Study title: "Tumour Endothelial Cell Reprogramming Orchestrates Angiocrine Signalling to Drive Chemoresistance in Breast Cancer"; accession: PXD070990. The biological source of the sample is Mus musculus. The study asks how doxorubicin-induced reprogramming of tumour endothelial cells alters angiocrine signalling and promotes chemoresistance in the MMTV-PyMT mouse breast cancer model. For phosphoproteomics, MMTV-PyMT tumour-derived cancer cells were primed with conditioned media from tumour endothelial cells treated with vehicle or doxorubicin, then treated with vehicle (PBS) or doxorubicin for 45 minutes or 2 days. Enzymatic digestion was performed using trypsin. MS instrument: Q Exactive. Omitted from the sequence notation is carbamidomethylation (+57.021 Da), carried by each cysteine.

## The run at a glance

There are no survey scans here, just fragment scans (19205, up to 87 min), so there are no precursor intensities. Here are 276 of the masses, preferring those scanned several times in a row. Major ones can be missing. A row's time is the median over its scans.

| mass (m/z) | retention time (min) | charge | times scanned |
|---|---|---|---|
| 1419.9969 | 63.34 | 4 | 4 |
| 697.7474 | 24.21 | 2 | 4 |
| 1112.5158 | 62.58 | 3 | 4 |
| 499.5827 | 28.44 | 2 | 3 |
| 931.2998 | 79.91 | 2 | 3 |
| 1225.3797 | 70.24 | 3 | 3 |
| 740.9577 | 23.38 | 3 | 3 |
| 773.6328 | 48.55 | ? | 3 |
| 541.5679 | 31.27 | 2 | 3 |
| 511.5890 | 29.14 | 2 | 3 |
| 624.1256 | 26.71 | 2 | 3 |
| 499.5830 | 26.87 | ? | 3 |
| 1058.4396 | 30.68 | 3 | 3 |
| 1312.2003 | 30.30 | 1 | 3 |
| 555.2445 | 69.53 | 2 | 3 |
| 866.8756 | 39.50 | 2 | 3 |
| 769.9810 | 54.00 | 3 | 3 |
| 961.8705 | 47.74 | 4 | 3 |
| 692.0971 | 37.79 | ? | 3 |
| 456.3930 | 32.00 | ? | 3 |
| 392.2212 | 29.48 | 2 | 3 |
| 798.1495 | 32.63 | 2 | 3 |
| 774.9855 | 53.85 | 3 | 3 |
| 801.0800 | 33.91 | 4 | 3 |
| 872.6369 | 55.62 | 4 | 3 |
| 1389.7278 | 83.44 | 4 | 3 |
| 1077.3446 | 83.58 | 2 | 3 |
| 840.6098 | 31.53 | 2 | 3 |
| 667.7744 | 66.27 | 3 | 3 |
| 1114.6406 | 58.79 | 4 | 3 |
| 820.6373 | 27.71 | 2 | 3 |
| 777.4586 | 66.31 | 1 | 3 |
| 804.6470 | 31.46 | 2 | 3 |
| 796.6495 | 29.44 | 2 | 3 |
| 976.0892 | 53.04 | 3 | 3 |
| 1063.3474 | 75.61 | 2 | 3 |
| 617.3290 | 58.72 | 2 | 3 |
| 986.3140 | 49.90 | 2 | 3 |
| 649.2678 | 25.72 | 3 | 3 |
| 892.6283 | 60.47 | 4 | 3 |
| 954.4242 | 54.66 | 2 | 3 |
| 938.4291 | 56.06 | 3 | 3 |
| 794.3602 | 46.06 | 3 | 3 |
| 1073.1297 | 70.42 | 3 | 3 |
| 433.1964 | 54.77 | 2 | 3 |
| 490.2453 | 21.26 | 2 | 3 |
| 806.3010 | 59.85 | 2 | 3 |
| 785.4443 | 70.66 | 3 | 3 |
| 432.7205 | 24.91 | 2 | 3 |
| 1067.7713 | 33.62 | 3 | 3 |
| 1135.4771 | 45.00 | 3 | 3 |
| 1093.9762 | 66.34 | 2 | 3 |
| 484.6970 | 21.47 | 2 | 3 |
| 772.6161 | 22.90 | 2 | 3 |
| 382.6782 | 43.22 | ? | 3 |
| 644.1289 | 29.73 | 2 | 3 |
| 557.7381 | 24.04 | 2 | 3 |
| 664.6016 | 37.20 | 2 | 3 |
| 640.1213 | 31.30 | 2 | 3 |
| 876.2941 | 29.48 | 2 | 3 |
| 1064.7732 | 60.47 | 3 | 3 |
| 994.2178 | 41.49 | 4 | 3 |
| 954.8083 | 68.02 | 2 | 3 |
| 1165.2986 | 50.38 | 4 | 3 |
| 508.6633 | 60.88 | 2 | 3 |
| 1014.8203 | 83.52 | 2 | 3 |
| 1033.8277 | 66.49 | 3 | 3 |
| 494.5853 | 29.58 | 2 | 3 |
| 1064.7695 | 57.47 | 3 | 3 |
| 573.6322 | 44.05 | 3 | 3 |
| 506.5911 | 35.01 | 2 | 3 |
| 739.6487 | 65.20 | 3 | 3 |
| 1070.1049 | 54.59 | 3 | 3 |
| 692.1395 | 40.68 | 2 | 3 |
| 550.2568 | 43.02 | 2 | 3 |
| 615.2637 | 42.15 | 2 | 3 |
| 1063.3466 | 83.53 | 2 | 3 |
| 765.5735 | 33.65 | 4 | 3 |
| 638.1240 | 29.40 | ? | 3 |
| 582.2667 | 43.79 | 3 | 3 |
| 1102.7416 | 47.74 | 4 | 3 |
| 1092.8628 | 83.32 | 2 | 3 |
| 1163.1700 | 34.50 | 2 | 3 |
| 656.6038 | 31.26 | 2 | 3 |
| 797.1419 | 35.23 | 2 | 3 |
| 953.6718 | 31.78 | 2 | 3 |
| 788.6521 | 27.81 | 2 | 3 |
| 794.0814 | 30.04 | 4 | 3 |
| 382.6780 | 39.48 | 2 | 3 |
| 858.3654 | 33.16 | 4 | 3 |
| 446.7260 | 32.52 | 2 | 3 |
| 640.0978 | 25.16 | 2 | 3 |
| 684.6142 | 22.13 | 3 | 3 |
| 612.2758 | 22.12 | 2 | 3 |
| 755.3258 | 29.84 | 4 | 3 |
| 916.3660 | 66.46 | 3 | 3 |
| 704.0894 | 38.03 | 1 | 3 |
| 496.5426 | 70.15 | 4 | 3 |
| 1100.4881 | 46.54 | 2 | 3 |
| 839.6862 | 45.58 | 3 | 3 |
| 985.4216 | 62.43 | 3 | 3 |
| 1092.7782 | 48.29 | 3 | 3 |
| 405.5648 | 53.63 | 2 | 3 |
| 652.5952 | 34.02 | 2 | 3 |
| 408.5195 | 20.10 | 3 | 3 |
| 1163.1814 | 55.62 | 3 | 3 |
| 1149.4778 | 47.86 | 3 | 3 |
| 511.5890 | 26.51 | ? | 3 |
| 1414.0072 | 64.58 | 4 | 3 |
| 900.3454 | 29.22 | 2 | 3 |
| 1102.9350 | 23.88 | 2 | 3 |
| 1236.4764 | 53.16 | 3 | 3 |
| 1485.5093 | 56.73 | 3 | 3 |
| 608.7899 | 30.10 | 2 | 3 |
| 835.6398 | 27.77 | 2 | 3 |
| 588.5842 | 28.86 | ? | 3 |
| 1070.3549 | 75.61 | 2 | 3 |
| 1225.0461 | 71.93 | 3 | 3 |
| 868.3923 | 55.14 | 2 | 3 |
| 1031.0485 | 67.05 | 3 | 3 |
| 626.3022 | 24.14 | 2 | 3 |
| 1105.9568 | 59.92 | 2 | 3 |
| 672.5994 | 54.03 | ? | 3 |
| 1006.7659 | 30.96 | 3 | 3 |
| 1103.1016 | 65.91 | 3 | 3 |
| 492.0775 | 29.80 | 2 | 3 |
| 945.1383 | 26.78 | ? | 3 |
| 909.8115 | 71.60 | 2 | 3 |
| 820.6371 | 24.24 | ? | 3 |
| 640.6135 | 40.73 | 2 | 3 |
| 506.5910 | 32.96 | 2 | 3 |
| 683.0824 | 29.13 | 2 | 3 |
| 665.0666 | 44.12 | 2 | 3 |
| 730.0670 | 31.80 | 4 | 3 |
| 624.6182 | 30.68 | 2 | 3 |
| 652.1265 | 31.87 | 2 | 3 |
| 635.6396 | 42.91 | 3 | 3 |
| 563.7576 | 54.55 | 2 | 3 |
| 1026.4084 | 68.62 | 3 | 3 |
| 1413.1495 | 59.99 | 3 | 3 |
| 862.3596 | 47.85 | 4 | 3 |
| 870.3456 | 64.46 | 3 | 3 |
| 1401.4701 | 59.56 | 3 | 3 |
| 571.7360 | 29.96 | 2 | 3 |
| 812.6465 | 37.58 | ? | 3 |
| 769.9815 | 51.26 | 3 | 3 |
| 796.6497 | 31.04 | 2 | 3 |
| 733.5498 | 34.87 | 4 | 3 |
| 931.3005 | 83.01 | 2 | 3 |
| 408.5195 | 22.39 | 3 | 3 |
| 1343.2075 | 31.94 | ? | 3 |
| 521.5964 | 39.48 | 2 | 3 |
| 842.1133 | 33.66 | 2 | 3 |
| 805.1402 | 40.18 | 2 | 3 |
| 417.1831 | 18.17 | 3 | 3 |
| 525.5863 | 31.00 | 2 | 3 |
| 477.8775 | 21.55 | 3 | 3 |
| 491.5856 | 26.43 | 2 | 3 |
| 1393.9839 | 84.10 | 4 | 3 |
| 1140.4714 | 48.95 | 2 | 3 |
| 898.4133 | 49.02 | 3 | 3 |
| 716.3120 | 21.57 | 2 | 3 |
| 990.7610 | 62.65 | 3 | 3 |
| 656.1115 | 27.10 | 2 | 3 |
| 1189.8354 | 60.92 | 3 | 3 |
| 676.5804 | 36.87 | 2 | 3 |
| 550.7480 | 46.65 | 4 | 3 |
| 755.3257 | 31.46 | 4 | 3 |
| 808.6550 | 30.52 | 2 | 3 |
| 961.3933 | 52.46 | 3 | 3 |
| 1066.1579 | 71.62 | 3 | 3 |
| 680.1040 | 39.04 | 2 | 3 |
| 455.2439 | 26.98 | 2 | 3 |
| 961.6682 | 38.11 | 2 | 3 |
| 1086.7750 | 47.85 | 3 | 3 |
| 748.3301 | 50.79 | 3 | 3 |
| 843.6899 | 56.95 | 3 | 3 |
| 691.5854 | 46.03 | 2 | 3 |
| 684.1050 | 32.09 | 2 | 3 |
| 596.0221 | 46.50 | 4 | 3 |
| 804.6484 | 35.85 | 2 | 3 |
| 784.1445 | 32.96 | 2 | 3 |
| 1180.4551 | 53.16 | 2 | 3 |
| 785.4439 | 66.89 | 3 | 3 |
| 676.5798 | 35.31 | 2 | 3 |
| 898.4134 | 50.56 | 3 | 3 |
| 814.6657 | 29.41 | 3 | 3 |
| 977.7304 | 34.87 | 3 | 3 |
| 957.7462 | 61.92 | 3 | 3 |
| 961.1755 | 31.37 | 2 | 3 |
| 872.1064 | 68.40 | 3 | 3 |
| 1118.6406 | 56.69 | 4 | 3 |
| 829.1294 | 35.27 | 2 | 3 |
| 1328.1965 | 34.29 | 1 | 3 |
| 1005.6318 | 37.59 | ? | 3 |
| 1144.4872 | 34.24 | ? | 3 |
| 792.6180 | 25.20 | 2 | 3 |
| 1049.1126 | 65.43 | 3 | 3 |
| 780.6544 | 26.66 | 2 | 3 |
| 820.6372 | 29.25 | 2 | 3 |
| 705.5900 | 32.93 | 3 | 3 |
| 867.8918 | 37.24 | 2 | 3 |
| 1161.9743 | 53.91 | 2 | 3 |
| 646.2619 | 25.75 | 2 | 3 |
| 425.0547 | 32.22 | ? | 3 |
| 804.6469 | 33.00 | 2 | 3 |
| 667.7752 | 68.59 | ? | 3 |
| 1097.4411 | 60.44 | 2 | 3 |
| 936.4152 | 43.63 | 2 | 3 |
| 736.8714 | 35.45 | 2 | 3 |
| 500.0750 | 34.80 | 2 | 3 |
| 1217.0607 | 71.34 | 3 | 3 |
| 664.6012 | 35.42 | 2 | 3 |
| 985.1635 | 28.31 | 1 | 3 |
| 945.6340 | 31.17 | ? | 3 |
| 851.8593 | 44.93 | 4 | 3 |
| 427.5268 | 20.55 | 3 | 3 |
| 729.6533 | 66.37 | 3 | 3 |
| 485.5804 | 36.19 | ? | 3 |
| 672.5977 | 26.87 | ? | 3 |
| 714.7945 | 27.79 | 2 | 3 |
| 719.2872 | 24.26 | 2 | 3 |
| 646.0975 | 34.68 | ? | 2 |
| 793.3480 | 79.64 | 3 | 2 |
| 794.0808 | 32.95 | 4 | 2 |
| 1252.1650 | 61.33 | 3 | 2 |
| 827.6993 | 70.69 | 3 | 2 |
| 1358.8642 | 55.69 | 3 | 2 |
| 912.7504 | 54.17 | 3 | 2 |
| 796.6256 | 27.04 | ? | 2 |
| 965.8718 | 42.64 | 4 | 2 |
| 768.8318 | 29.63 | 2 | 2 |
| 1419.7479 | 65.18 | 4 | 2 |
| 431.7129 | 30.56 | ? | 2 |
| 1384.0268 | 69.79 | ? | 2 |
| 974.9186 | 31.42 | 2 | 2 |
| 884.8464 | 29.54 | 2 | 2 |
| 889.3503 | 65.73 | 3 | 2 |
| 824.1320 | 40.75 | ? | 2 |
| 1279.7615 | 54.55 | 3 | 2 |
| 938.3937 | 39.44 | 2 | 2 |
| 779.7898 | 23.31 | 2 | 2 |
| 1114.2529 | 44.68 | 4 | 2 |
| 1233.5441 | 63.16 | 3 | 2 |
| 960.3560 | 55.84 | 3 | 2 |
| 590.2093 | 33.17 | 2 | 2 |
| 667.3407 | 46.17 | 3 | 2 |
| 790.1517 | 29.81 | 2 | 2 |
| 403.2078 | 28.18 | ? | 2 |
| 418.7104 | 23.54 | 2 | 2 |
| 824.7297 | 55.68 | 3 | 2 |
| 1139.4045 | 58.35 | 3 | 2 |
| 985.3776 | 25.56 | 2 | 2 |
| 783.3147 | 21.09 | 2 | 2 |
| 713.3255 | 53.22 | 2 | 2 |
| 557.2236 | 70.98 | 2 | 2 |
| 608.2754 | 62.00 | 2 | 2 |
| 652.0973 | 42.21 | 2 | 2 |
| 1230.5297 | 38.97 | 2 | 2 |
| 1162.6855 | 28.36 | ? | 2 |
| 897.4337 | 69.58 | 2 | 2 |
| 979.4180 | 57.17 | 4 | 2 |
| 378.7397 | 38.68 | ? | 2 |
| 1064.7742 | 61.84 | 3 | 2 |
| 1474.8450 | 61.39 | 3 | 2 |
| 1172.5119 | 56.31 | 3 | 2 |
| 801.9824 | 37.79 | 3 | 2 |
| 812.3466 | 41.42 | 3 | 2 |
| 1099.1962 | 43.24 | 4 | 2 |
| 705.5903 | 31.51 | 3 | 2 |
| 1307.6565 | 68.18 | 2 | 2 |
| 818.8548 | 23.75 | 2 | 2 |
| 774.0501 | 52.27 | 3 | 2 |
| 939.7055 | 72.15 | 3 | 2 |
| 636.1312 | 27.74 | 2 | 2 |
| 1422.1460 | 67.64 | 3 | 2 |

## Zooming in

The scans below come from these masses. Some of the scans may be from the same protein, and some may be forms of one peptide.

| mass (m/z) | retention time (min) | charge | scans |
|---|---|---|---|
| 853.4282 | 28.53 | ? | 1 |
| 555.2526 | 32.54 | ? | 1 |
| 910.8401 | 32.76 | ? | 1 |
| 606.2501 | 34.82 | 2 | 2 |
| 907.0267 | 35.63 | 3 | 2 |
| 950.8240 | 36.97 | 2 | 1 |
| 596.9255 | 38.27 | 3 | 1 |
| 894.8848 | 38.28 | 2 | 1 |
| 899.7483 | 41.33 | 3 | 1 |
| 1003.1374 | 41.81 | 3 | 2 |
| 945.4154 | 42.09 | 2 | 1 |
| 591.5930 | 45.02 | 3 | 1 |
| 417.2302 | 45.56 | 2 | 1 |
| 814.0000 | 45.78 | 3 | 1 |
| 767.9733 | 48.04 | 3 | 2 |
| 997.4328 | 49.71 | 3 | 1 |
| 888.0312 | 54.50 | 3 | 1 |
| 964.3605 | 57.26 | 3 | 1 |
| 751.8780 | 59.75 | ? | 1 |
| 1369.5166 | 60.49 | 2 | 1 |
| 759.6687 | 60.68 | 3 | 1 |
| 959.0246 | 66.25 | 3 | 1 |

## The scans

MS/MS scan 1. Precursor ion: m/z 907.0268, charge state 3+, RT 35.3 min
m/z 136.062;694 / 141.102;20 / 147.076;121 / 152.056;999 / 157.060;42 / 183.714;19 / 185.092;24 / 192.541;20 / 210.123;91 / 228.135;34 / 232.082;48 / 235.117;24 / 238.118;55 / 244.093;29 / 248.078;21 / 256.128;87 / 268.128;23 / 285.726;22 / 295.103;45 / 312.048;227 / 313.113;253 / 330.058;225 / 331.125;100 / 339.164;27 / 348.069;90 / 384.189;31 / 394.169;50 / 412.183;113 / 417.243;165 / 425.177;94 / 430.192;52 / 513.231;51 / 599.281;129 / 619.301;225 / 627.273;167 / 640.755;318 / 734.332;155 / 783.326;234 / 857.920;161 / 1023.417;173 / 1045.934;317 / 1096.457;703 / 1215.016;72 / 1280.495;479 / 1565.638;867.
Best candidate: SS(+79.97)SSVTTSEAHPSTPCSSDDSDLER (toss-up, 50%); else S(+79.97)SSSVTTSEAHPSTPCSSDDSDLER (long shot, 25%); else SSS(+79.97)SVTTSEAHPSTPCSSDDSDLER (long shot, 15%); else SSSS(+79.97)VTTSEAHPSTPCSSDDSDLER (long shot, 10%)
From: Vasodilator-stimulated phosphoprotein (Vasp, P70460)
What each peak is for the leading candidate: 157.060 = b2-H3PO4+ | 185.092 = int(PS) | 235.117 = int(HP) | 244.093 = b3-H3PO4+ | 331.125 = b4-H3PO4+ | 417.243 = y3+ | 425.177 = y7++ | 430.192 = b5-H3PO4+ | 619.301 = y5+ | 640.755 = y11++ | 734.332 = y6+ | 783.326 = y14++ | 1023.417 = y9+ | 1045.934 = y19++ | 1096.457 = y20++ | 1280.495 = y11+ | 1565.638 = y14+

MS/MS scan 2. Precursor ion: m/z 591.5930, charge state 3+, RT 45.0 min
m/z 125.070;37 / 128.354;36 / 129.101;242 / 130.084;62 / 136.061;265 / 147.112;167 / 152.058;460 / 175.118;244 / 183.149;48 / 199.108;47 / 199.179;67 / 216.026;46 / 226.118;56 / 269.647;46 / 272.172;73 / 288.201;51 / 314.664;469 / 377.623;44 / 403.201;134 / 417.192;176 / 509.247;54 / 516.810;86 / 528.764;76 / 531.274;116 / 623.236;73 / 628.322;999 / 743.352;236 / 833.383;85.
Best candidate: GSEEHT(+79.97)PLVDPQMPR (likely, 70%); else GS(+79.97)EEHTPLVDPQMPR (long shot, 30%)
From: Tubby-related protein 3 (Tulp3, O88413)
What each peak is for the leading candidate: 175.118 = y1+ | 226.118 = int(PQ) | 272.172 = y2+ | 314.664 = y5++ | 417.192 = b8-H3PO4++ | 531.274 = y4+ | 623.236 = b6-H3PO4+ | 628.322 = y5+ | 743.352 = y6+ | 833.383 = b8-H3PO4+

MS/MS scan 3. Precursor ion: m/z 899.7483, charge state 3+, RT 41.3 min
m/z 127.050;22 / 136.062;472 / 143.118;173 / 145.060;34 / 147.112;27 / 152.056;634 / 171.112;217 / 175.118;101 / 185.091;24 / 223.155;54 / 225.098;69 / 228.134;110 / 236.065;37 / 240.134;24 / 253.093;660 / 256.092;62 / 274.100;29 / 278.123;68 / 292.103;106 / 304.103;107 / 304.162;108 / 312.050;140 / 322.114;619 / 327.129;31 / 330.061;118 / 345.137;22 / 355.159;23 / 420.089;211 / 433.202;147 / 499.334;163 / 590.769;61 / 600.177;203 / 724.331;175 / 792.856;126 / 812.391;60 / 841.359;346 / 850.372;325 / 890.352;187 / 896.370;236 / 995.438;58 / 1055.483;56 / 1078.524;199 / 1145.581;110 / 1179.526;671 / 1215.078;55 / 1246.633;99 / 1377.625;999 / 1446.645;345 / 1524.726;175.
Best candidate: unidentified

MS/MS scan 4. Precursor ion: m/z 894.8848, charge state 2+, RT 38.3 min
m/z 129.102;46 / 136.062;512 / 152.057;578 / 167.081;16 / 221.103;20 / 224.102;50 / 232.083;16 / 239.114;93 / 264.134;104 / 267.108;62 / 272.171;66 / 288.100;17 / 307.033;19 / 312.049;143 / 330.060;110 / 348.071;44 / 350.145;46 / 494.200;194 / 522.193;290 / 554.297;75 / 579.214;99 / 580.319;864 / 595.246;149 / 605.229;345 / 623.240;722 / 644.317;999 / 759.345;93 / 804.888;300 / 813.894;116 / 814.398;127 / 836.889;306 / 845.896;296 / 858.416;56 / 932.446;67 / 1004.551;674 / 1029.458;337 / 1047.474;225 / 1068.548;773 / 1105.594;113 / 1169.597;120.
Best candidate: GS(+79.97)EEHTPLVDPQM(+15.99)PR (likely, 80%); else GSEEHT(+79.97)PLVDPQM(+15.99)PR (long shot, 10%)
From: Tubby-related protein 3 (Tulp3, O88413)
What each peak is for the leading candidate: 272.171 = y2+ | 522.193 = b5-H3PO4+ | 580.319 = y5-CH4SO+ | 623.240 = b6-H3PO4+ | 644.317 = y5+ | 759.345 = y6+ | 845.896 = p-H3PO4++ | 858.416 = y7+ | 932.446 = b9-H3PO4+ | 1004.551 = y9-CH4SO+ | 1047.474 = b10-H3PO4+ | 1068.548 = y9+ | 1105.594 = y10-CH4SO+ | 1169.597 = y10+

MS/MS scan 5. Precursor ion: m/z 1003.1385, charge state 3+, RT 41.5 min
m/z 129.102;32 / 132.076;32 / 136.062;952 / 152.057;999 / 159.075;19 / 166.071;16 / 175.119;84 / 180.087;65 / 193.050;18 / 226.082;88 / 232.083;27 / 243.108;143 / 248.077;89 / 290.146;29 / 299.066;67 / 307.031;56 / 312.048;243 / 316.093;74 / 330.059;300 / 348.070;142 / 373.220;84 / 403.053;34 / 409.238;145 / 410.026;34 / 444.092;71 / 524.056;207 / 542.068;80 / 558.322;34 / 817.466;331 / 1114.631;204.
Best candidate: NQSPAEAEKPAASTS(+79.97)PSCPSLPPHLPTR (long shot, 25%); else NQS(+79.97)PAEAEKPAASTSPSCPSLPPHLPTR (long shot, 20%); else NQSPAEAEKPAAS(+79.97)TSPSCPSLPPHLPTR (long shot, 5%); else NQSPAEAEKPAASTSPS(+79.97)CPSLPPHLPTR (long shot, 5%); else another sequence or form (toss-up, 45%)
From: Nuclear pore complex protein Nup88 (Nup88, Q8CEC0), if the peptide is right
What each peak is for the leading candidate: 175.119 = y1+ | 226.082 = b2-NH3+ | 243.108 = b2+ | 373.220 = y3+ | 409.238 = y7++ | 817.466 = y7+ | 1114.631 = y10+

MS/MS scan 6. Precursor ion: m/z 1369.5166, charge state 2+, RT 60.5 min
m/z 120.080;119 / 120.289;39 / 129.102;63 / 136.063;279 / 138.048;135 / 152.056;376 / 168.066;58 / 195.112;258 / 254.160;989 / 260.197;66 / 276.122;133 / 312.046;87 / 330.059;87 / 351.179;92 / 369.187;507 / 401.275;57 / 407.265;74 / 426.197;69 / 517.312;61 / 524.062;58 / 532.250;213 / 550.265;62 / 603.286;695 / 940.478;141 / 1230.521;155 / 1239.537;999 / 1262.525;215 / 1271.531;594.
Best candidate: RPDYAPM(+15.99)ES(+79.97)S(+79.97)DEEDEEFQFIK (very likely, 90%)
From: Microfibrillar-associated protein 1A (Mfap1a, C0HKD8)
What each peak is: 120.080 = imm(F) | 129.102 = y1-H2O+ | 254.160 = b2+ | 260.197 = y2+ | 351.179 = b3-H2O+ | 369.187 = b3+ | 407.265 = y3+ | 517.312 = y4-H2O+ | 532.250 = b4+ | 603.286 = b5+ | 940.478 = y7+

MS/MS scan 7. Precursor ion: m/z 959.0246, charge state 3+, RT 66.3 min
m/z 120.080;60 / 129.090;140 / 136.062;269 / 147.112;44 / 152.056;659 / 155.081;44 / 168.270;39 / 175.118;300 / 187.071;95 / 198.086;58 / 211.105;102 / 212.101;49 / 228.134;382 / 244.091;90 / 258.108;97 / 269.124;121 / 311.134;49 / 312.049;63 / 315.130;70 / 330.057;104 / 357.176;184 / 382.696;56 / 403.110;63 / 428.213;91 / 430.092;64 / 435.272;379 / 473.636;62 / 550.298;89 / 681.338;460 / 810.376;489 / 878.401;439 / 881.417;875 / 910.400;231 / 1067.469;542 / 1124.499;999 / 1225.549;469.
Best candidate: VQEAQDS(+79.97)DS(+79.97)DTEGGATGGEAEMDFLR (toss-up, 40%); else VQEAQDS(+79.97)DSDT(+79.97)EGGATGGEAEMDFLR (long shot, 25%); else VQEAQDSDS(+79.97)DT(+79.97)EGGATGGEAEMDFLR (long shot, 25%)
From: NAD-dependent protein deacetylase sirtuin-2 (Sirt2, Q8VDQ8)
What each peak is for the leading candidate: 120.080 = imm(F) | 175.118 = y1+ | 187.071 = int(EG) | 211.105 = b2-NH3+ | 228.134 = b2+ | 244.091 = int(QD) | 258.108 = int(QE) | 315.130 = int(AQD) | 357.176 = b3+ | 428.213 = b4+ | 435.272 = y3+ | 550.298 = y4+ | 681.338 = y5+ | 810.376 = y6+ | 881.417 = y7+ | 1067.469 = y9+ | 1124.499 = y10+ | 1225.549 = y11+

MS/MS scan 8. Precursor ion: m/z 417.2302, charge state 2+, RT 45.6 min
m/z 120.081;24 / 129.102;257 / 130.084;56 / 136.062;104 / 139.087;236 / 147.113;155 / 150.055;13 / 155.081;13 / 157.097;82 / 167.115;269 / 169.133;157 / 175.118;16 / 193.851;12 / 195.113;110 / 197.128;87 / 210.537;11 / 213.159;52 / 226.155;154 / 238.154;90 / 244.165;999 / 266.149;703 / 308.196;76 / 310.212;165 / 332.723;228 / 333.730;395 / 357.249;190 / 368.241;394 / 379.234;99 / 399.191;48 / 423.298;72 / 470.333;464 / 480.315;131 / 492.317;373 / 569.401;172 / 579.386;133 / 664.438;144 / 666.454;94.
Best candidate: S(+79.97)PVLLPK (near certain, 99%)
From: Protein bicaudal D homolog 2 (Bicd2, Q921C5)
What each peak is: 129.102 = y1-H2O+ | 130.084 = y1-NH3+ | 147.113 = y1+ | 169.133 = int(PV-CO) | 197.128 = int(PV) | 213.159 = int(VL) | 226.155 = y2-H2O+ | 244.165 = y2+ | 266.149 = b3-H3PO4+ | 310.212 = int(PVL) | 333.730 = y6++ | 357.249 = y3+ | 368.241 = p-H3PO4++ | 379.234 = b4-H3PO4+ | 423.298 = int(PVLL) | 470.333 = y4+ | 492.317 = b5-H3PO4+ | 569.401 = y5+ | 666.454 = y6+

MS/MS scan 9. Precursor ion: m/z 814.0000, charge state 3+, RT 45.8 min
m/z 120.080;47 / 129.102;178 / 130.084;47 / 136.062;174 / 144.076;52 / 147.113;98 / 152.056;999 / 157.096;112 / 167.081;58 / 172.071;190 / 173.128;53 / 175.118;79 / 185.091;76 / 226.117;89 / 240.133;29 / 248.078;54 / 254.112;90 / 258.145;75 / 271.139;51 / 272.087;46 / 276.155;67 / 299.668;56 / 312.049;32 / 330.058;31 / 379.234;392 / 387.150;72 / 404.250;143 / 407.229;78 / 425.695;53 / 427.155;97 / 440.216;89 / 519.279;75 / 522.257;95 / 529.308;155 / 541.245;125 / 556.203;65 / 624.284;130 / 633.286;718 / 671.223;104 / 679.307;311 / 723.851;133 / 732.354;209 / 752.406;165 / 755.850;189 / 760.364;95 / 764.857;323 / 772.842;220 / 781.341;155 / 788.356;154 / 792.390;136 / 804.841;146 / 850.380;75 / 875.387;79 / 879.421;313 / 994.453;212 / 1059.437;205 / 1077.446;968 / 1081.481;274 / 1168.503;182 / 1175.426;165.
Best candidate: (-17.03)-QLS(+79.97)LDEHSSDPSSDSLCDKEK (very likely, 85%); else (-17.03)-QLSLDEHS(+79.97)SDPSSDSLCDKEK (long shot, 10%)
From: Ral GTPase activating protein, alpha subunit 1 (Ralgapa1, A0A2I3BRX9)
What each peak is for the leading candidate: 129.102 = y1-H2O+ | 130.084 = y1-NH3+ | 147.113 = y1+ | 157.096 = int(PS-CO) | 167.081 = int(PS-H2O) | 185.091 = int(PS) | 258.145 = y2-H2O+ | 276.155 = y2+ | 387.150 = int(SSDP) | 404.250 = y3+ | 407.229 = b4-H3PO4+ | 427.155 = int(HSSD) | 440.216 = y7++ | 519.279 = y4+ | 522.257 = b5-H3PO4+ | 541.245 = y9++ | 624.284 = y11-H2O++ | 633.286 = y11++ | 679.307 = y5+ | 781.341 = p-H3PO4+++ | 788.356 = b7-H3PO4+ | 792.390 = y6+ | 875.387 = b8-H3PO4+ | 879.421 = y7+ | 994.453 = y8+ | 1077.446 = b10-H3PO4+ | 1081.481 = y9+ | 1168.503 = y10+ | 1175.426 = b10+

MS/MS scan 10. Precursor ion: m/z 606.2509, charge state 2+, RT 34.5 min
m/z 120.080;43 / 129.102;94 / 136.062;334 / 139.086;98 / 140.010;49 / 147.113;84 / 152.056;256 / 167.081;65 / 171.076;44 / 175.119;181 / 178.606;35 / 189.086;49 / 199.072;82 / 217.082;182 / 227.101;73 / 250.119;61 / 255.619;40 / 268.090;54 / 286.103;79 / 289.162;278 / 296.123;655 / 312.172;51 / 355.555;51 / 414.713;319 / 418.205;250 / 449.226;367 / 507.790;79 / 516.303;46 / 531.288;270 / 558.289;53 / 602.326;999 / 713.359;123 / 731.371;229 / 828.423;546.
Best candidate: SES(+79.97)PEALENR (near certain, 99%)
From: Arf-GAP with SH3 domain, ANK repeat and PH domain-containing protein 3 (Asap3, Q5U464)
What each peak is: 175.119 = y1+ | 189.086 = a2+ | 199.072 = b2-H2O+ | 217.082 = b2+ | 227.101 = int(PE) | 286.103 = b3-H3PO4+ | 289.162 = y2+ | 414.713 = y7++ | 418.205 = y3+ | 449.226 = y8-H3PO4++ | 531.288 = y4+ | 602.326 = y5+ | 713.359 = y6-H2O+ | 731.371 = y6+ | 828.423 = y7+

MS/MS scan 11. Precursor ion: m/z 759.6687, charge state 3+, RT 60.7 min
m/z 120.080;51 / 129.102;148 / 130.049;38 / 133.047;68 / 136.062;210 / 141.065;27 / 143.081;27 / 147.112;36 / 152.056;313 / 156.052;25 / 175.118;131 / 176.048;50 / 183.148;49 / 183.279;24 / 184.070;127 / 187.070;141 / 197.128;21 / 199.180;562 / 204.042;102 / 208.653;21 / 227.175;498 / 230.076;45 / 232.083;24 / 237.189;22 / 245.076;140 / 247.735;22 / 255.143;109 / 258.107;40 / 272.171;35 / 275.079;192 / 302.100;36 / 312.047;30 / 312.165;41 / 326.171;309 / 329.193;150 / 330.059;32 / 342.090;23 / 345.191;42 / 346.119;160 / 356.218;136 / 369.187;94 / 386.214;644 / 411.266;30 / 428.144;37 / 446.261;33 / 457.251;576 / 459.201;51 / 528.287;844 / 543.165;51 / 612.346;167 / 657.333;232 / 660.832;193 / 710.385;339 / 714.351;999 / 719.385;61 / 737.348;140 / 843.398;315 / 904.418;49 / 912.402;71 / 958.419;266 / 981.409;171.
Best candidate: LLEPLDLS(+79.97)GGDEDEGEAAGGPR (near certain, 99%)
From: Superkiller complex protein 2 (Skic2, Q6NZR5)
What each peak is: 143.081 = int(AA) | 175.118 = y1+ | 187.070 = int(EG) | 199.180 = a2+ | 227.175 = b2+ | 230.076 = int(GGD) | 245.076 = int(DE) | 255.143 = y2-NH3+ | 258.107 = int(GEA) | 272.171 = y2+ | 302.100 = int(GDE) | 312.165 = y3-NH3+ | 326.171 = int(PLD) | 329.193 = y3+ | 356.218 = b3+ | 369.187 = y4-NH3+ | 386.214 = y4+ | 457.251 = y5+ | 528.287 = y6+ | 657.333 = y7+ | 714.351 = y8+ | 843.398 = y9+ | 912.402 = y19-H3PO4++ | 958.419 = y10+

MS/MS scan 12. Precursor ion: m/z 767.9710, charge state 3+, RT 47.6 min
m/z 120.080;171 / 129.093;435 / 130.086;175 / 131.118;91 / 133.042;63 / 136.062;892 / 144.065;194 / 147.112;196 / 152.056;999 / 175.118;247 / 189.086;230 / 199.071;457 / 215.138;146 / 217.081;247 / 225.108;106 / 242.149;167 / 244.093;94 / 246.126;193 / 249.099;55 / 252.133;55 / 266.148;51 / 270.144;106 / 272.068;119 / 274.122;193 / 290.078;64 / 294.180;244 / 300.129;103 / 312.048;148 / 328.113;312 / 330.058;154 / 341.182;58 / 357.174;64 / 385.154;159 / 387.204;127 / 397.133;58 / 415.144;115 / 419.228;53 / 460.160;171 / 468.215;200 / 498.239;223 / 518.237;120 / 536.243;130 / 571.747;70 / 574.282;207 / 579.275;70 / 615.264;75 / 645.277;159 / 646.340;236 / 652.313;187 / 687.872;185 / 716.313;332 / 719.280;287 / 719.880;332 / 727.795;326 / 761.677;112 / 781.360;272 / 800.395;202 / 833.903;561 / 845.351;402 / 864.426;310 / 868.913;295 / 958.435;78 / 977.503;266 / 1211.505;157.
Best candidate: DTECLLQDSS(+79.97)DIEAM(+15.99)EGHR (very likely, 90%); else DTECLLQDS(+79.97)SDIEAM(+15.99)EGHR (long shot, 10%)
From: DNA excision repair protein ERCC-5 (Ercc5, P35689)
What each peak is for the leading candidate: 133.042 = imm(C(cam)) | 175.118 = y1+ | 189.086 = a2+ | 199.071 = b2-H2O+ | 217.081 = b2+ | 328.113 = b3-H2O+ | 357.174 = int(LQD) | 387.204 = int(CLL) | 498.239 = y4+ | 571.747 = y10-H3PO4++ | 615.264 = y11-H3PO4++ | 645.277 = y5+ | 652.313 = y6-CH4SO+ | 716.313 = y6+ | 781.360 = y7-CH4SO+ | 845.351 = y7+ | 958.435 = y8+

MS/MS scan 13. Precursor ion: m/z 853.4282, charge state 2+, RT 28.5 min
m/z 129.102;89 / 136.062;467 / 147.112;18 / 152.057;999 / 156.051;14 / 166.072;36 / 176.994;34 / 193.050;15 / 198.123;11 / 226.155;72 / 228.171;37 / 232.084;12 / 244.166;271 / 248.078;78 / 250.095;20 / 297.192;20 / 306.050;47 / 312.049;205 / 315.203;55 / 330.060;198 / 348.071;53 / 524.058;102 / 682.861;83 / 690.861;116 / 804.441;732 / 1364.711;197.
Best candidate: KVS(+79.97)KQEEASGGPLAPK (toss-up, 60%); else KVSKQEEAS(+79.97)GGPLAPK (long shot, 30%)
From: Vasodilator-stimulated phosphoprotein (Vasp, P70460)
What each peak is for the leading candidate: 129.102 = y1-H2O+ | 147.112 = y1+ | 226.155 = y2-H2O+ | 228.171 = b2+ | 244.166 = y2+ | 297.192 = b3-H3PO4+ | 315.203 = y3+ | 682.861 = b14-H3PO4++ | 690.861 = y14-H3PO4++ | 804.441 = p-H3PO4++ | 1364.711 = b14-H3PO4+

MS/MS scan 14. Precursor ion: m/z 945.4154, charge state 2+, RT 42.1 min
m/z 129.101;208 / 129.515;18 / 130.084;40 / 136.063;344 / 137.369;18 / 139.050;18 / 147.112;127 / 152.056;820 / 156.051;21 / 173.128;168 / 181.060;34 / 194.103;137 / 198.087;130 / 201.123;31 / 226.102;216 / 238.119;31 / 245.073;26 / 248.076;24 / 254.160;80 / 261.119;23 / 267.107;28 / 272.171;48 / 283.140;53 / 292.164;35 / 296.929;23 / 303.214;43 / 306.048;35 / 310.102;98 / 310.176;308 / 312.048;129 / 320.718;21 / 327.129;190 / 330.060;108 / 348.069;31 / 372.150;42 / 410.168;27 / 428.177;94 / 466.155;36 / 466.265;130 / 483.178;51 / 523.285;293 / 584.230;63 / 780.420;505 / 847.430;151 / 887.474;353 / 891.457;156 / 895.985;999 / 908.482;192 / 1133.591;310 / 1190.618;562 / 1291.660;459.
Best candidate: SSS(+79.97)QETGPQQGSLGGVYK (toss-up, 40%); else S(+79.97)SSQETGPQQGSLGGVYK (long shot, 30%); else SS(+79.97)SQETGPQQGSLGGVYK (long shot, 25%)
From: Ral GTPase activating protein, alpha subunit 1 (Ralgapa1, A0A2I3BRX9)
What each peak is for the leading candidate: 129.101 = y1-H2O+ | 130.084 = y1-NH3+ | 147.112 = y1+ | 283.140 = int(GPQ) | 292.164 = y2-H2O+ | 310.176 = y2+ | 372.150 = b4-H3PO4+ | 466.265 = y4+ | 523.285 = y5+ | 780.420 = y8+ | 891.457 = y9-NH3+ | 908.482 = y9+ | 1133.591 = y11+ | 1190.618 = y12+ | 1291.660 = y13+

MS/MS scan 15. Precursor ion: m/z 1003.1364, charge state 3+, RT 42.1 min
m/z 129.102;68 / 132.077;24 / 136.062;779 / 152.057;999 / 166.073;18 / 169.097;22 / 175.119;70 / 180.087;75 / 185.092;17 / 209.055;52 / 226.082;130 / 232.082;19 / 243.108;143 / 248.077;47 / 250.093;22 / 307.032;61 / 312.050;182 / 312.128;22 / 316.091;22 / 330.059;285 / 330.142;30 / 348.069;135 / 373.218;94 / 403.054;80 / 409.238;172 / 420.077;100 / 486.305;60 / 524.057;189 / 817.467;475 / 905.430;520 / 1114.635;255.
Best candidate: NQSPAEAEKPAASTS(+79.97)PSCPSLPPHLPTR (toss-up, 50%); else NQSPAEAEKPAASTSPS(+79.97)CPSLPPHLPTR (long shot, 15%); else NQSPAEAEKPAAS(+79.97)TSPSCPSLPPHLPTR (long shot, 15%); else NQSPAEAEKPAAST(+79.97)SPSCPSLPPHLPTR (long shot, 5%); else another sequence or form (long shot, 15%)
From: Nuclear pore complex protein Nup88 (Nup88, Q8CEC0)
What each peak is for the leading candidate: 175.119 = y1+ | 226.082 = b2-NH3+ | 243.108 = b2+ | 312.128 = b3-H2O+ | 330.142 = b3+ | 373.218 = y3+ | 409.238 = y7++ | 486.305 = y4+ | 817.467 = y7+ | 1114.635 = y10+

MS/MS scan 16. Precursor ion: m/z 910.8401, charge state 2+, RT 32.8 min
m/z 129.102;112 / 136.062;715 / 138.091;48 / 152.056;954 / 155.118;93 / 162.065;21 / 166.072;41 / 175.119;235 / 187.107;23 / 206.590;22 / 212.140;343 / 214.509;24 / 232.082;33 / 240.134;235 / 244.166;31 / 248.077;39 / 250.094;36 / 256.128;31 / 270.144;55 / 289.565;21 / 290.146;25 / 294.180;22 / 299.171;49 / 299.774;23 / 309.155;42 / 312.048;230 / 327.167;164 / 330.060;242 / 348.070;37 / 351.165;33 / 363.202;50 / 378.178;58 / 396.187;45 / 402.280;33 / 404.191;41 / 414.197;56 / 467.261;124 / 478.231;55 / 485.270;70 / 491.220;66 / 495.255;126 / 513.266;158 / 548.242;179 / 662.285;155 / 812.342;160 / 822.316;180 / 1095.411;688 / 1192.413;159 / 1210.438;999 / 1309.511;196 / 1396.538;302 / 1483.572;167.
Best candidate: GS(+79.97)ISSVDGESCNGSNDR (very likely, 95%)
From: TBC1 domain family member 23 (Tbc1d23, Q8K0F1)
What each peak is: 175.119 = y1+ | 187.107 = int(SV) | 240.134 = b3-H3PO4+ | 290.146 = y2+ | 327.167 = b4-H3PO4+ | 404.191 = y3+ | 414.197 = b5-H3PO4+ | 491.220 = y4+ | 513.266 = b6-H3PO4+ | 548.242 = y5+ | 662.285 = y6+ | 822.316 = y7+ | 1095.411 = y10+ | 1210.438 = y11+ | 1309.511 = y12+ | 1396.538 = y13+ | 1483.572 = y14+

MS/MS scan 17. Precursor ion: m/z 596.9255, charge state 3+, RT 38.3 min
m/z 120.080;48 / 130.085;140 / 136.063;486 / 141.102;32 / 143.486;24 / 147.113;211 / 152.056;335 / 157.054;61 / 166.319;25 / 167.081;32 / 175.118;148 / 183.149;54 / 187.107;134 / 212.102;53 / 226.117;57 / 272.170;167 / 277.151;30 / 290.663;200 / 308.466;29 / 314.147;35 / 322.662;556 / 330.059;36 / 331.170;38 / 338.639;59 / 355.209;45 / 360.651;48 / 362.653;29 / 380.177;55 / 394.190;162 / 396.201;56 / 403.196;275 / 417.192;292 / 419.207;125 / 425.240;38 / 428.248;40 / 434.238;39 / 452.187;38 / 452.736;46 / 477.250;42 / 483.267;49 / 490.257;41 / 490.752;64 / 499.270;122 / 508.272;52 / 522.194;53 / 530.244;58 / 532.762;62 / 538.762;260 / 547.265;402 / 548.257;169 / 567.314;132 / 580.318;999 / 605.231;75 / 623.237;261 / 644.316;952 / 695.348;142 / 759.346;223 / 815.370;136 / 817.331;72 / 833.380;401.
Best candidate: GSEEHT(+79.97)PLVDPQM(+15.99)PR (toss-up, 60%); else GS(+79.97)EEHTPLVDPQM(+15.99)PR (long shot, 35%)
From: Tubby-related protein 3 (Tulp3, O88413)
What each peak is for the leading candidate: 175.118 = y1+ | 226.117 = int(PQ) | 272.170 = y2+ | 290.663 = y5-CH4SO++ | 314.147 = y5-NH3++ | 322.662 = y5++ | 355.209 = y3-CH4SO+ | 360.651 = b7-H3PO4++ | 380.177 = y6++ | 417.192 = b8-H3PO4++ | 419.207 = y3+ | 425.240 = int(PLVD) | 477.250 = y8-H2O++ | 483.267 = y4-CH4SO+ | 522.194 = b5-H2O+ | 530.244 = y4-NH3+ | 547.265 = y4+ | 580.318 = y5-CH4SO+ | 623.237 = b6-H3PO4+ | 644.316 = y5+ | 695.348 = y6-CH4SO+ | 759.346 = y6+ | 833.380 = b8-H3PO4+

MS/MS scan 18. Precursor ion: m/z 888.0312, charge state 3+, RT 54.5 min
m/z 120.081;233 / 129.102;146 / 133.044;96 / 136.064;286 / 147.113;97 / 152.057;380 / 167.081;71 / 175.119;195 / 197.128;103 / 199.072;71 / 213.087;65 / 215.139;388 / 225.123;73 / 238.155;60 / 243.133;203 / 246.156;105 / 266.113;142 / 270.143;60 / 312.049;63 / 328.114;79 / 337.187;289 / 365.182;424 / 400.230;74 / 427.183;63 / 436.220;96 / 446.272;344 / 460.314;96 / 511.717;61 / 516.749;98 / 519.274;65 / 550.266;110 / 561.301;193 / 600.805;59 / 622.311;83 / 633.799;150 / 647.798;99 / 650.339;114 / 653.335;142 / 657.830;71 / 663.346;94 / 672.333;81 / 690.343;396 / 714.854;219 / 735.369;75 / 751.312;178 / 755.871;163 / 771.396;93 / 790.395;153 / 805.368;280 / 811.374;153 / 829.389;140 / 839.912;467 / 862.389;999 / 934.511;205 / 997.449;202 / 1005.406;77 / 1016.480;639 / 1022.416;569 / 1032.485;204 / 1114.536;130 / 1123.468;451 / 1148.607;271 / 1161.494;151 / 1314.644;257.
Best candidate: ELFSSHQWVS(+79.97)EETCGDEDSLAR (very likely, 95%)
From: Tyrosine-protein phosphatase non-receptor type 1 (Ptpn1, P35821)
What each peak is: 120.081 = imm(F) | 133.044 = imm(C(cam)) | 175.119 = y1+ | 215.139 = a2+ | 225.123 = b2-H2O+ | 243.133 = b2+ | 246.156 = y2+ | 446.272 = y4+ | 511.717 = y9++ | 561.301 = y5+ | 672.333 = y6-H2O+ | 690.343 = y6+ | 805.368 = y7+ | 811.374 = b7-H2O+ | 829.389 = b7+ | 862.389 = y8+ | 997.449 = b8-H2O+ | 1022.416 = y9+ | 1114.536 = b9+ | 1123.468 = y10+ | 1161.494 = y20-H3PO4++

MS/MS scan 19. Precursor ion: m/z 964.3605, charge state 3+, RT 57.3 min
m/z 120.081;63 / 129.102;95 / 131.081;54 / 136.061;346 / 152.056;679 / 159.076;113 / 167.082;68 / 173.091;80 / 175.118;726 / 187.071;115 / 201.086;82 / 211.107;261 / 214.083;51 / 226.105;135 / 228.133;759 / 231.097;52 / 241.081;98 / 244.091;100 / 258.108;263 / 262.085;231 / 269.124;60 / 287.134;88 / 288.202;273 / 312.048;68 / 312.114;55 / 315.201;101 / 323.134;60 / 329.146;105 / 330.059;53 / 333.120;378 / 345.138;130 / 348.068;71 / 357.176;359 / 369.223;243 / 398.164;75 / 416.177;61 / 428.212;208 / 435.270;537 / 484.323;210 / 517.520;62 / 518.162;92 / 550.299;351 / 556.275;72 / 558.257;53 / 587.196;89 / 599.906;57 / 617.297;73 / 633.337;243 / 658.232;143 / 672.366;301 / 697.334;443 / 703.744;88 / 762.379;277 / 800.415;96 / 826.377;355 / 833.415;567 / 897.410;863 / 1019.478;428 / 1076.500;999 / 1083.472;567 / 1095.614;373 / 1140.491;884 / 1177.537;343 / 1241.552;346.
Best candidate: VQEAQDS(+79.97)DS(+79.97)DTEGGATGGEAEM(+15.99)DFLR (toss-up, 40%); else VQEAQDS(+79.97)DSDT(+79.97)EGGATGGEAEM(+15.99)DFLR (long shot, 30%); else VQEAQDSDS(+79.97)DT(+79.97)EGGATGGEAEM(+15.99)DFLR (long shot, 25%)
From: NAD-dependent protein deacetylase sirtuin-2 (Sirt2, Q8VDQ8)
What each peak is for the leading candidate: 120.081 = imm(F) | 131.081 = int(TG-CO) | 159.076 = int(TG) | 173.091 = int(AT) | 175.118 = y1+ | 187.071 = int(EG) | 201.086 = int(EA) | 211.107 = b2-NH3+ | 228.133 = b2+ | 231.097 = int(TE) | 244.091 = int(QD) | 258.108 = int(QE) | 287.134 = int(GGAT) | 288.202 = y2+ | 329.146 = int(QEA) | 345.138 = int(TEGG) | 357.176 = b3+ | 428.212 = b4+ | 435.270 = y3+ | 550.299 = y4+ | 556.275 = b5+ | 633.337 = y5-CH4SO+ | 697.334 = y5+ | 762.379 = y6-CH4SO+ | 826.377 = y6+ | 833.415 = y7-CH4SO+ | 897.410 = y7+ | 1019.478 = y9-CH4SO+ | 1076.500 = y10-CH4SO+ | 1083.472 = y9+ | 1140.491 = y10+ | 1177.537 = y11-CH4SO+ | 1241.552 = y11+

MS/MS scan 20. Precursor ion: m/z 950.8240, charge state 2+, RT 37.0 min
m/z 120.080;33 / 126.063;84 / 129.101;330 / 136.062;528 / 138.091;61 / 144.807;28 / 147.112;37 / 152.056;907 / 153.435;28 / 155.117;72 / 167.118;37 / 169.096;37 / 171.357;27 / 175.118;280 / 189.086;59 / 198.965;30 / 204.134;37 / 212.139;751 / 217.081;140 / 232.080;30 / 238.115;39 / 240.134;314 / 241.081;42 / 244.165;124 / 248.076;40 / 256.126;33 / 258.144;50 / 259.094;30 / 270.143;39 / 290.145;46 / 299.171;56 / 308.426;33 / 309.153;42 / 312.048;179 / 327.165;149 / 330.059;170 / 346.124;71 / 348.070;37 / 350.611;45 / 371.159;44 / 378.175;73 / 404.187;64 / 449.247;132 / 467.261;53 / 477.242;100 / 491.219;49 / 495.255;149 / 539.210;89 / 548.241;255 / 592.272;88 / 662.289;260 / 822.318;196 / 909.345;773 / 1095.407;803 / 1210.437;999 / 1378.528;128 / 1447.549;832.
Relative to scan 16, the neutral mass is about 79.97 Da heavier. Shared peaks include that scan's y2+, y3+, y4+, y5+, y6+, y7+, y10+ and y11+.
Best candidate: GSIS(+79.97)S(+79.97)VDGESCNGSNDR (very likely, 95%)
From: TBC1 domain family member 23 (Tbc1d23, Q8K0F1)
What each peak is: 175.118 = y1+ | 189.086 = int(ES-CO) | 217.081 = int(ES) | 240.134 = b3-H2O+ | 258.144 = b3+ | 290.145 = y2+ | 327.165 = b4-H3PO4+ | 404.187 = y3+ | 491.219 = y4+ | 548.241 = y5+ | 662.289 = y6+ | 822.318 = y7+ | 909.345 = y8+ | 1095.407 = y10+ | 1210.437 = y11+ | 1378.528 = y13-H3PO4+

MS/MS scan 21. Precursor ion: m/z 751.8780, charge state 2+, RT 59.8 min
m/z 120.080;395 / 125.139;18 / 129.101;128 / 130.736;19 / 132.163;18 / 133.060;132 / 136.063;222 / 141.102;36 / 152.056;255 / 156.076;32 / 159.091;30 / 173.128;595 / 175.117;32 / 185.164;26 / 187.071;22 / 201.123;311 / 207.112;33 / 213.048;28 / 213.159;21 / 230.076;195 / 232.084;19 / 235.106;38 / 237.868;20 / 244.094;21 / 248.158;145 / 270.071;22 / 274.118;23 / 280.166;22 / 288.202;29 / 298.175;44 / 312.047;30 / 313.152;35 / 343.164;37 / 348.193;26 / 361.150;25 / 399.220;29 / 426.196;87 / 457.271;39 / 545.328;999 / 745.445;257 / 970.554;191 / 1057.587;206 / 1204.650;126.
Best candidate: TVFSGS(+79.97)VSIPSITK (very likely, 95%)
From: Serine/threonine-protein kinase MRCK alpha (Cdc42bpa, Q3UU96)
What each peak is: 120.080 = imm(F) | 129.101 = y1-H2O+ | 173.128 = a2+ | 201.123 = b2+ | 207.112 = int(FS-CO) | 235.106 = int(FS) | 248.158 = y2+ | 280.166 = int(SIP-H2O) | 298.175 = int(SIP) | 348.193 = b3+ | 399.220 = int(PSIT) | 457.271 = y9-H3PO4++ | 545.328 = y5+ | 745.445 = y7+ | 970.554 = y10-H3PO4+ | 1057.587 = y11-H3PO4+ | 1204.650 = y12-H3PO4+

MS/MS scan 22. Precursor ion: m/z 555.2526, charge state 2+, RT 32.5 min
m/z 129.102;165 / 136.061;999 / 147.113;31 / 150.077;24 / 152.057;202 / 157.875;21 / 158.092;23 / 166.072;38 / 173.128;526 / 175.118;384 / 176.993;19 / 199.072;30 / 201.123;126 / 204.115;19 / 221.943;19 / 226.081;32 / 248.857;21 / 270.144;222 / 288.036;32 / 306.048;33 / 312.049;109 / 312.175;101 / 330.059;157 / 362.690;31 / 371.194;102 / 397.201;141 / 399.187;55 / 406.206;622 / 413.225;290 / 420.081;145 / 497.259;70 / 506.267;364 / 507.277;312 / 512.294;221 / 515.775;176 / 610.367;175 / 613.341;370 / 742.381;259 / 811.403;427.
Best candidate: SLS(+79.97)ETVTHR (near certain, 99%)
From: Ral GTPase activating protein, alpha subunit 1 (Ralgapa1, A0A2I3BRX9)
What each peak is: 158.092 = y1-NH3+ | 173.128 = a2+ | 175.118 = y1+ | 201.123 = b2+ | 270.144 = b3-H3PO4+ | 312.175 = y2+ | 362.690 = y6-H2O++ | 399.187 = b4-H3PO4+ | 406.206 = y7-H3PO4++ | 413.225 = y3+ | 506.267 = p-H3PO4++ | 512.294 = y4+ | 613.341 = y5+ | 742.381 = y6+ | 811.403 = y7-H3PO4+

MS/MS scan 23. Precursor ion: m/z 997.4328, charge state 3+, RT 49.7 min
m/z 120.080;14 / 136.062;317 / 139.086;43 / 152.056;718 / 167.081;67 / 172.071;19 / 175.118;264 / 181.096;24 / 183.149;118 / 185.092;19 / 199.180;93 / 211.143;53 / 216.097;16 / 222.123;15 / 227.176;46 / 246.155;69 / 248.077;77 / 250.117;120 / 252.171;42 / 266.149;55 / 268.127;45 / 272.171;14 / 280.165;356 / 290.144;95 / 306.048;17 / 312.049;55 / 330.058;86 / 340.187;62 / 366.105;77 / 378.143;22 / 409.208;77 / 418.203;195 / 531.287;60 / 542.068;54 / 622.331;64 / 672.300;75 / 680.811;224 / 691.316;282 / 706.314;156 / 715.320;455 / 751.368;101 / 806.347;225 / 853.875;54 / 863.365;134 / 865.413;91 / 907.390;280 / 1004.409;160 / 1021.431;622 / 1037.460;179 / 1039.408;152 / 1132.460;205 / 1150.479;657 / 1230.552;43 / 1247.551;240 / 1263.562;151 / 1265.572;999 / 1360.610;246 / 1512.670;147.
Best candidate: LLNGSHENGDLDPTS(+79.97)PLENTDCIQDR (very likely, 95%); else LLNGSHENGDLDPT(+79.97)SPLENTDCIQDR (long shot, 5%)
From: Activating transcription factor 7-interacting protein 1 (Atf7ip, Q7TT18)
What each peak is for the leading candidate: 172.071 = int(NG) | 175.118 = y1+ | 183.149 = int(PL-CO) | 199.180 = a2+ | 211.143 = int(PL) | 216.097 = int(NT) | 227.176 = b2+ | 266.149 = y4++ | 290.144 = y2+ | 340.187 = int(PLE) | 366.105 = int(PTS(+79.97)) | 378.143 = int(S(+79.97)PL) | 418.203 = y3+ | 531.287 = y4+ | 622.331 = b6+ | 672.300 = y11-NH3++ | 680.811 = y11++ | 691.316 = y5+ | 715.320 = y12-H3PO4++ | 751.368 = b7+ | 806.347 = y6+ | 863.365 = y14++ | 865.413 = b8+ | 907.390 = y7+ | 1004.409 = y8-NH3+ | 1021.431 = y8+ | 1037.460 = b10+ | 1132.460 = y9-H2O+ | 1150.479 = y9+ | 1247.551 = b12-H2O+ | 1263.562 = y10+ | 1265.572 = b12+ | 1360.610 = y11+

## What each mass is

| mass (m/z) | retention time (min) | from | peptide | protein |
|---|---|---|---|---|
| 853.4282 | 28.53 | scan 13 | KVS(+79.97)KQEEASGGPLAPK (site uncertain) | Vasp |
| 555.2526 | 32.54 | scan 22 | SLS(+79.97)ETVTHR | Ralgapa1 |
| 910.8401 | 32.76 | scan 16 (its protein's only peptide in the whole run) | GS(+79.97)ISSVDGESCNGSNDR | Tbc1d23 (rests on one peptide) |
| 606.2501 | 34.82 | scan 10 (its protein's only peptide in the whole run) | SES(+79.97)PEALENR | Asap3 (rests on one peptide) |
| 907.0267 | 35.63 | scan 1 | SS(+79.97)SSVTTSEAHPSTPCSSDDSDLER (site uncertain) | Vasp |
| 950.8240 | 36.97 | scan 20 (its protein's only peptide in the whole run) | GSIS(+79.97)S(+79.97)VDGESCNGSNDR | Tbc1d23 (rests on one peptide) |
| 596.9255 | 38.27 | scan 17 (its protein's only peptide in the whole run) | GSEEHT(+79.97)PLVDPQM(+15.99)PR (site uncertain) | Tulp3 (rests on one peptide) |
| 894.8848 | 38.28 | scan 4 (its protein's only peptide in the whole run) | GS(+79.97)EEHTPLVDPQM(+15.99)PR (site uncertain) | Tulp3 (rests on one peptide) |
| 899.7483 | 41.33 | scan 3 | unlabelled | - |
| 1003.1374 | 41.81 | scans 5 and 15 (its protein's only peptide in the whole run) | NQSPAEAEKPAASTS(+79.97)PSCPSLPPHLPTR (site uncertain) | Nup88 (rests on one peptide) |
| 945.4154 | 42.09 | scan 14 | SSS(+79.97)QETGPQQGSLGGVYK (site uncertain) | Ralgapa1 |
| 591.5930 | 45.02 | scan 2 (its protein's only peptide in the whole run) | GSEEHT(+79.97)PLVDPQMPR (site uncertain) | Tulp3 (rests on one peptide) |
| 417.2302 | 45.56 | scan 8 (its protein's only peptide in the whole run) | S(+79.97)PVLLPK | Bicd2 (rests on one peptide) |
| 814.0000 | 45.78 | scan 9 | (-17.03)-QLS(+79.97)LDEHSSDPSSDSLCDKEK (site uncertain) | Ralgapa1 |
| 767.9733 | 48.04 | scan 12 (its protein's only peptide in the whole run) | DTECLLQDSS(+79.97)DIEAM(+15.99)EGHR (site uncertain) | Ercc5 (rests on one peptide) |
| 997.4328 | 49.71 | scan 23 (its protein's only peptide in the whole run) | LLNGSHENGDLDPTS(+79.97)PLENTDCIQDR (site uncertain) | Atf7ip (rests on one peptide) |
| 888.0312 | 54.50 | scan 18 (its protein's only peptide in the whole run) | ELFSSHQWVS(+79.97)EETCGDEDSLAR | Ptpn1 (rests on one peptide) |
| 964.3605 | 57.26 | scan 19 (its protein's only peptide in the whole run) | VQEAQDS(+79.97)DS(+79.97)DTEGGATGGEAEM(+15.99)DFLR (site uncertain) | Sirt2 (rests on one peptide) |
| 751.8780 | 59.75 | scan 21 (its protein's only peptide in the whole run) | TVFSGS(+79.97)VSIPSITK | Cdc42bpa (rests on one peptide) |
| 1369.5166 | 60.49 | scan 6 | RPDYAPM(+15.99)ES(+79.97)S(+79.97)DEEDEEFQFIK | Mfap1a |
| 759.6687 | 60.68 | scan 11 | LLEPLDLS(+79.97)GGDEDEGEAAGGPR | Skic2 |
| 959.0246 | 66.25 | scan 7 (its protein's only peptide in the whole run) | VQEAQDS(+79.97)DS(+79.97)DTEGGATGGEAEMDFLR (site uncertain) | Sirt2 (rests on one peptide) |

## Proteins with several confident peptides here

- Scans 1 and 13: 2 peptides of Vasodilator-stimulated phosphoprotein (Vasp, P70460). These scans cover residues 233-248 and 317-341 of its 375 residues.
- Scans 9, 14 and 22: 3 peptides of Ral GTPase activating protein, alpha subunit 1 (Ralgapa1, A0A2I3BRX9). These scans cover residues 991-1011, 1079-1087 and 1206-1223 of its 2538 residues.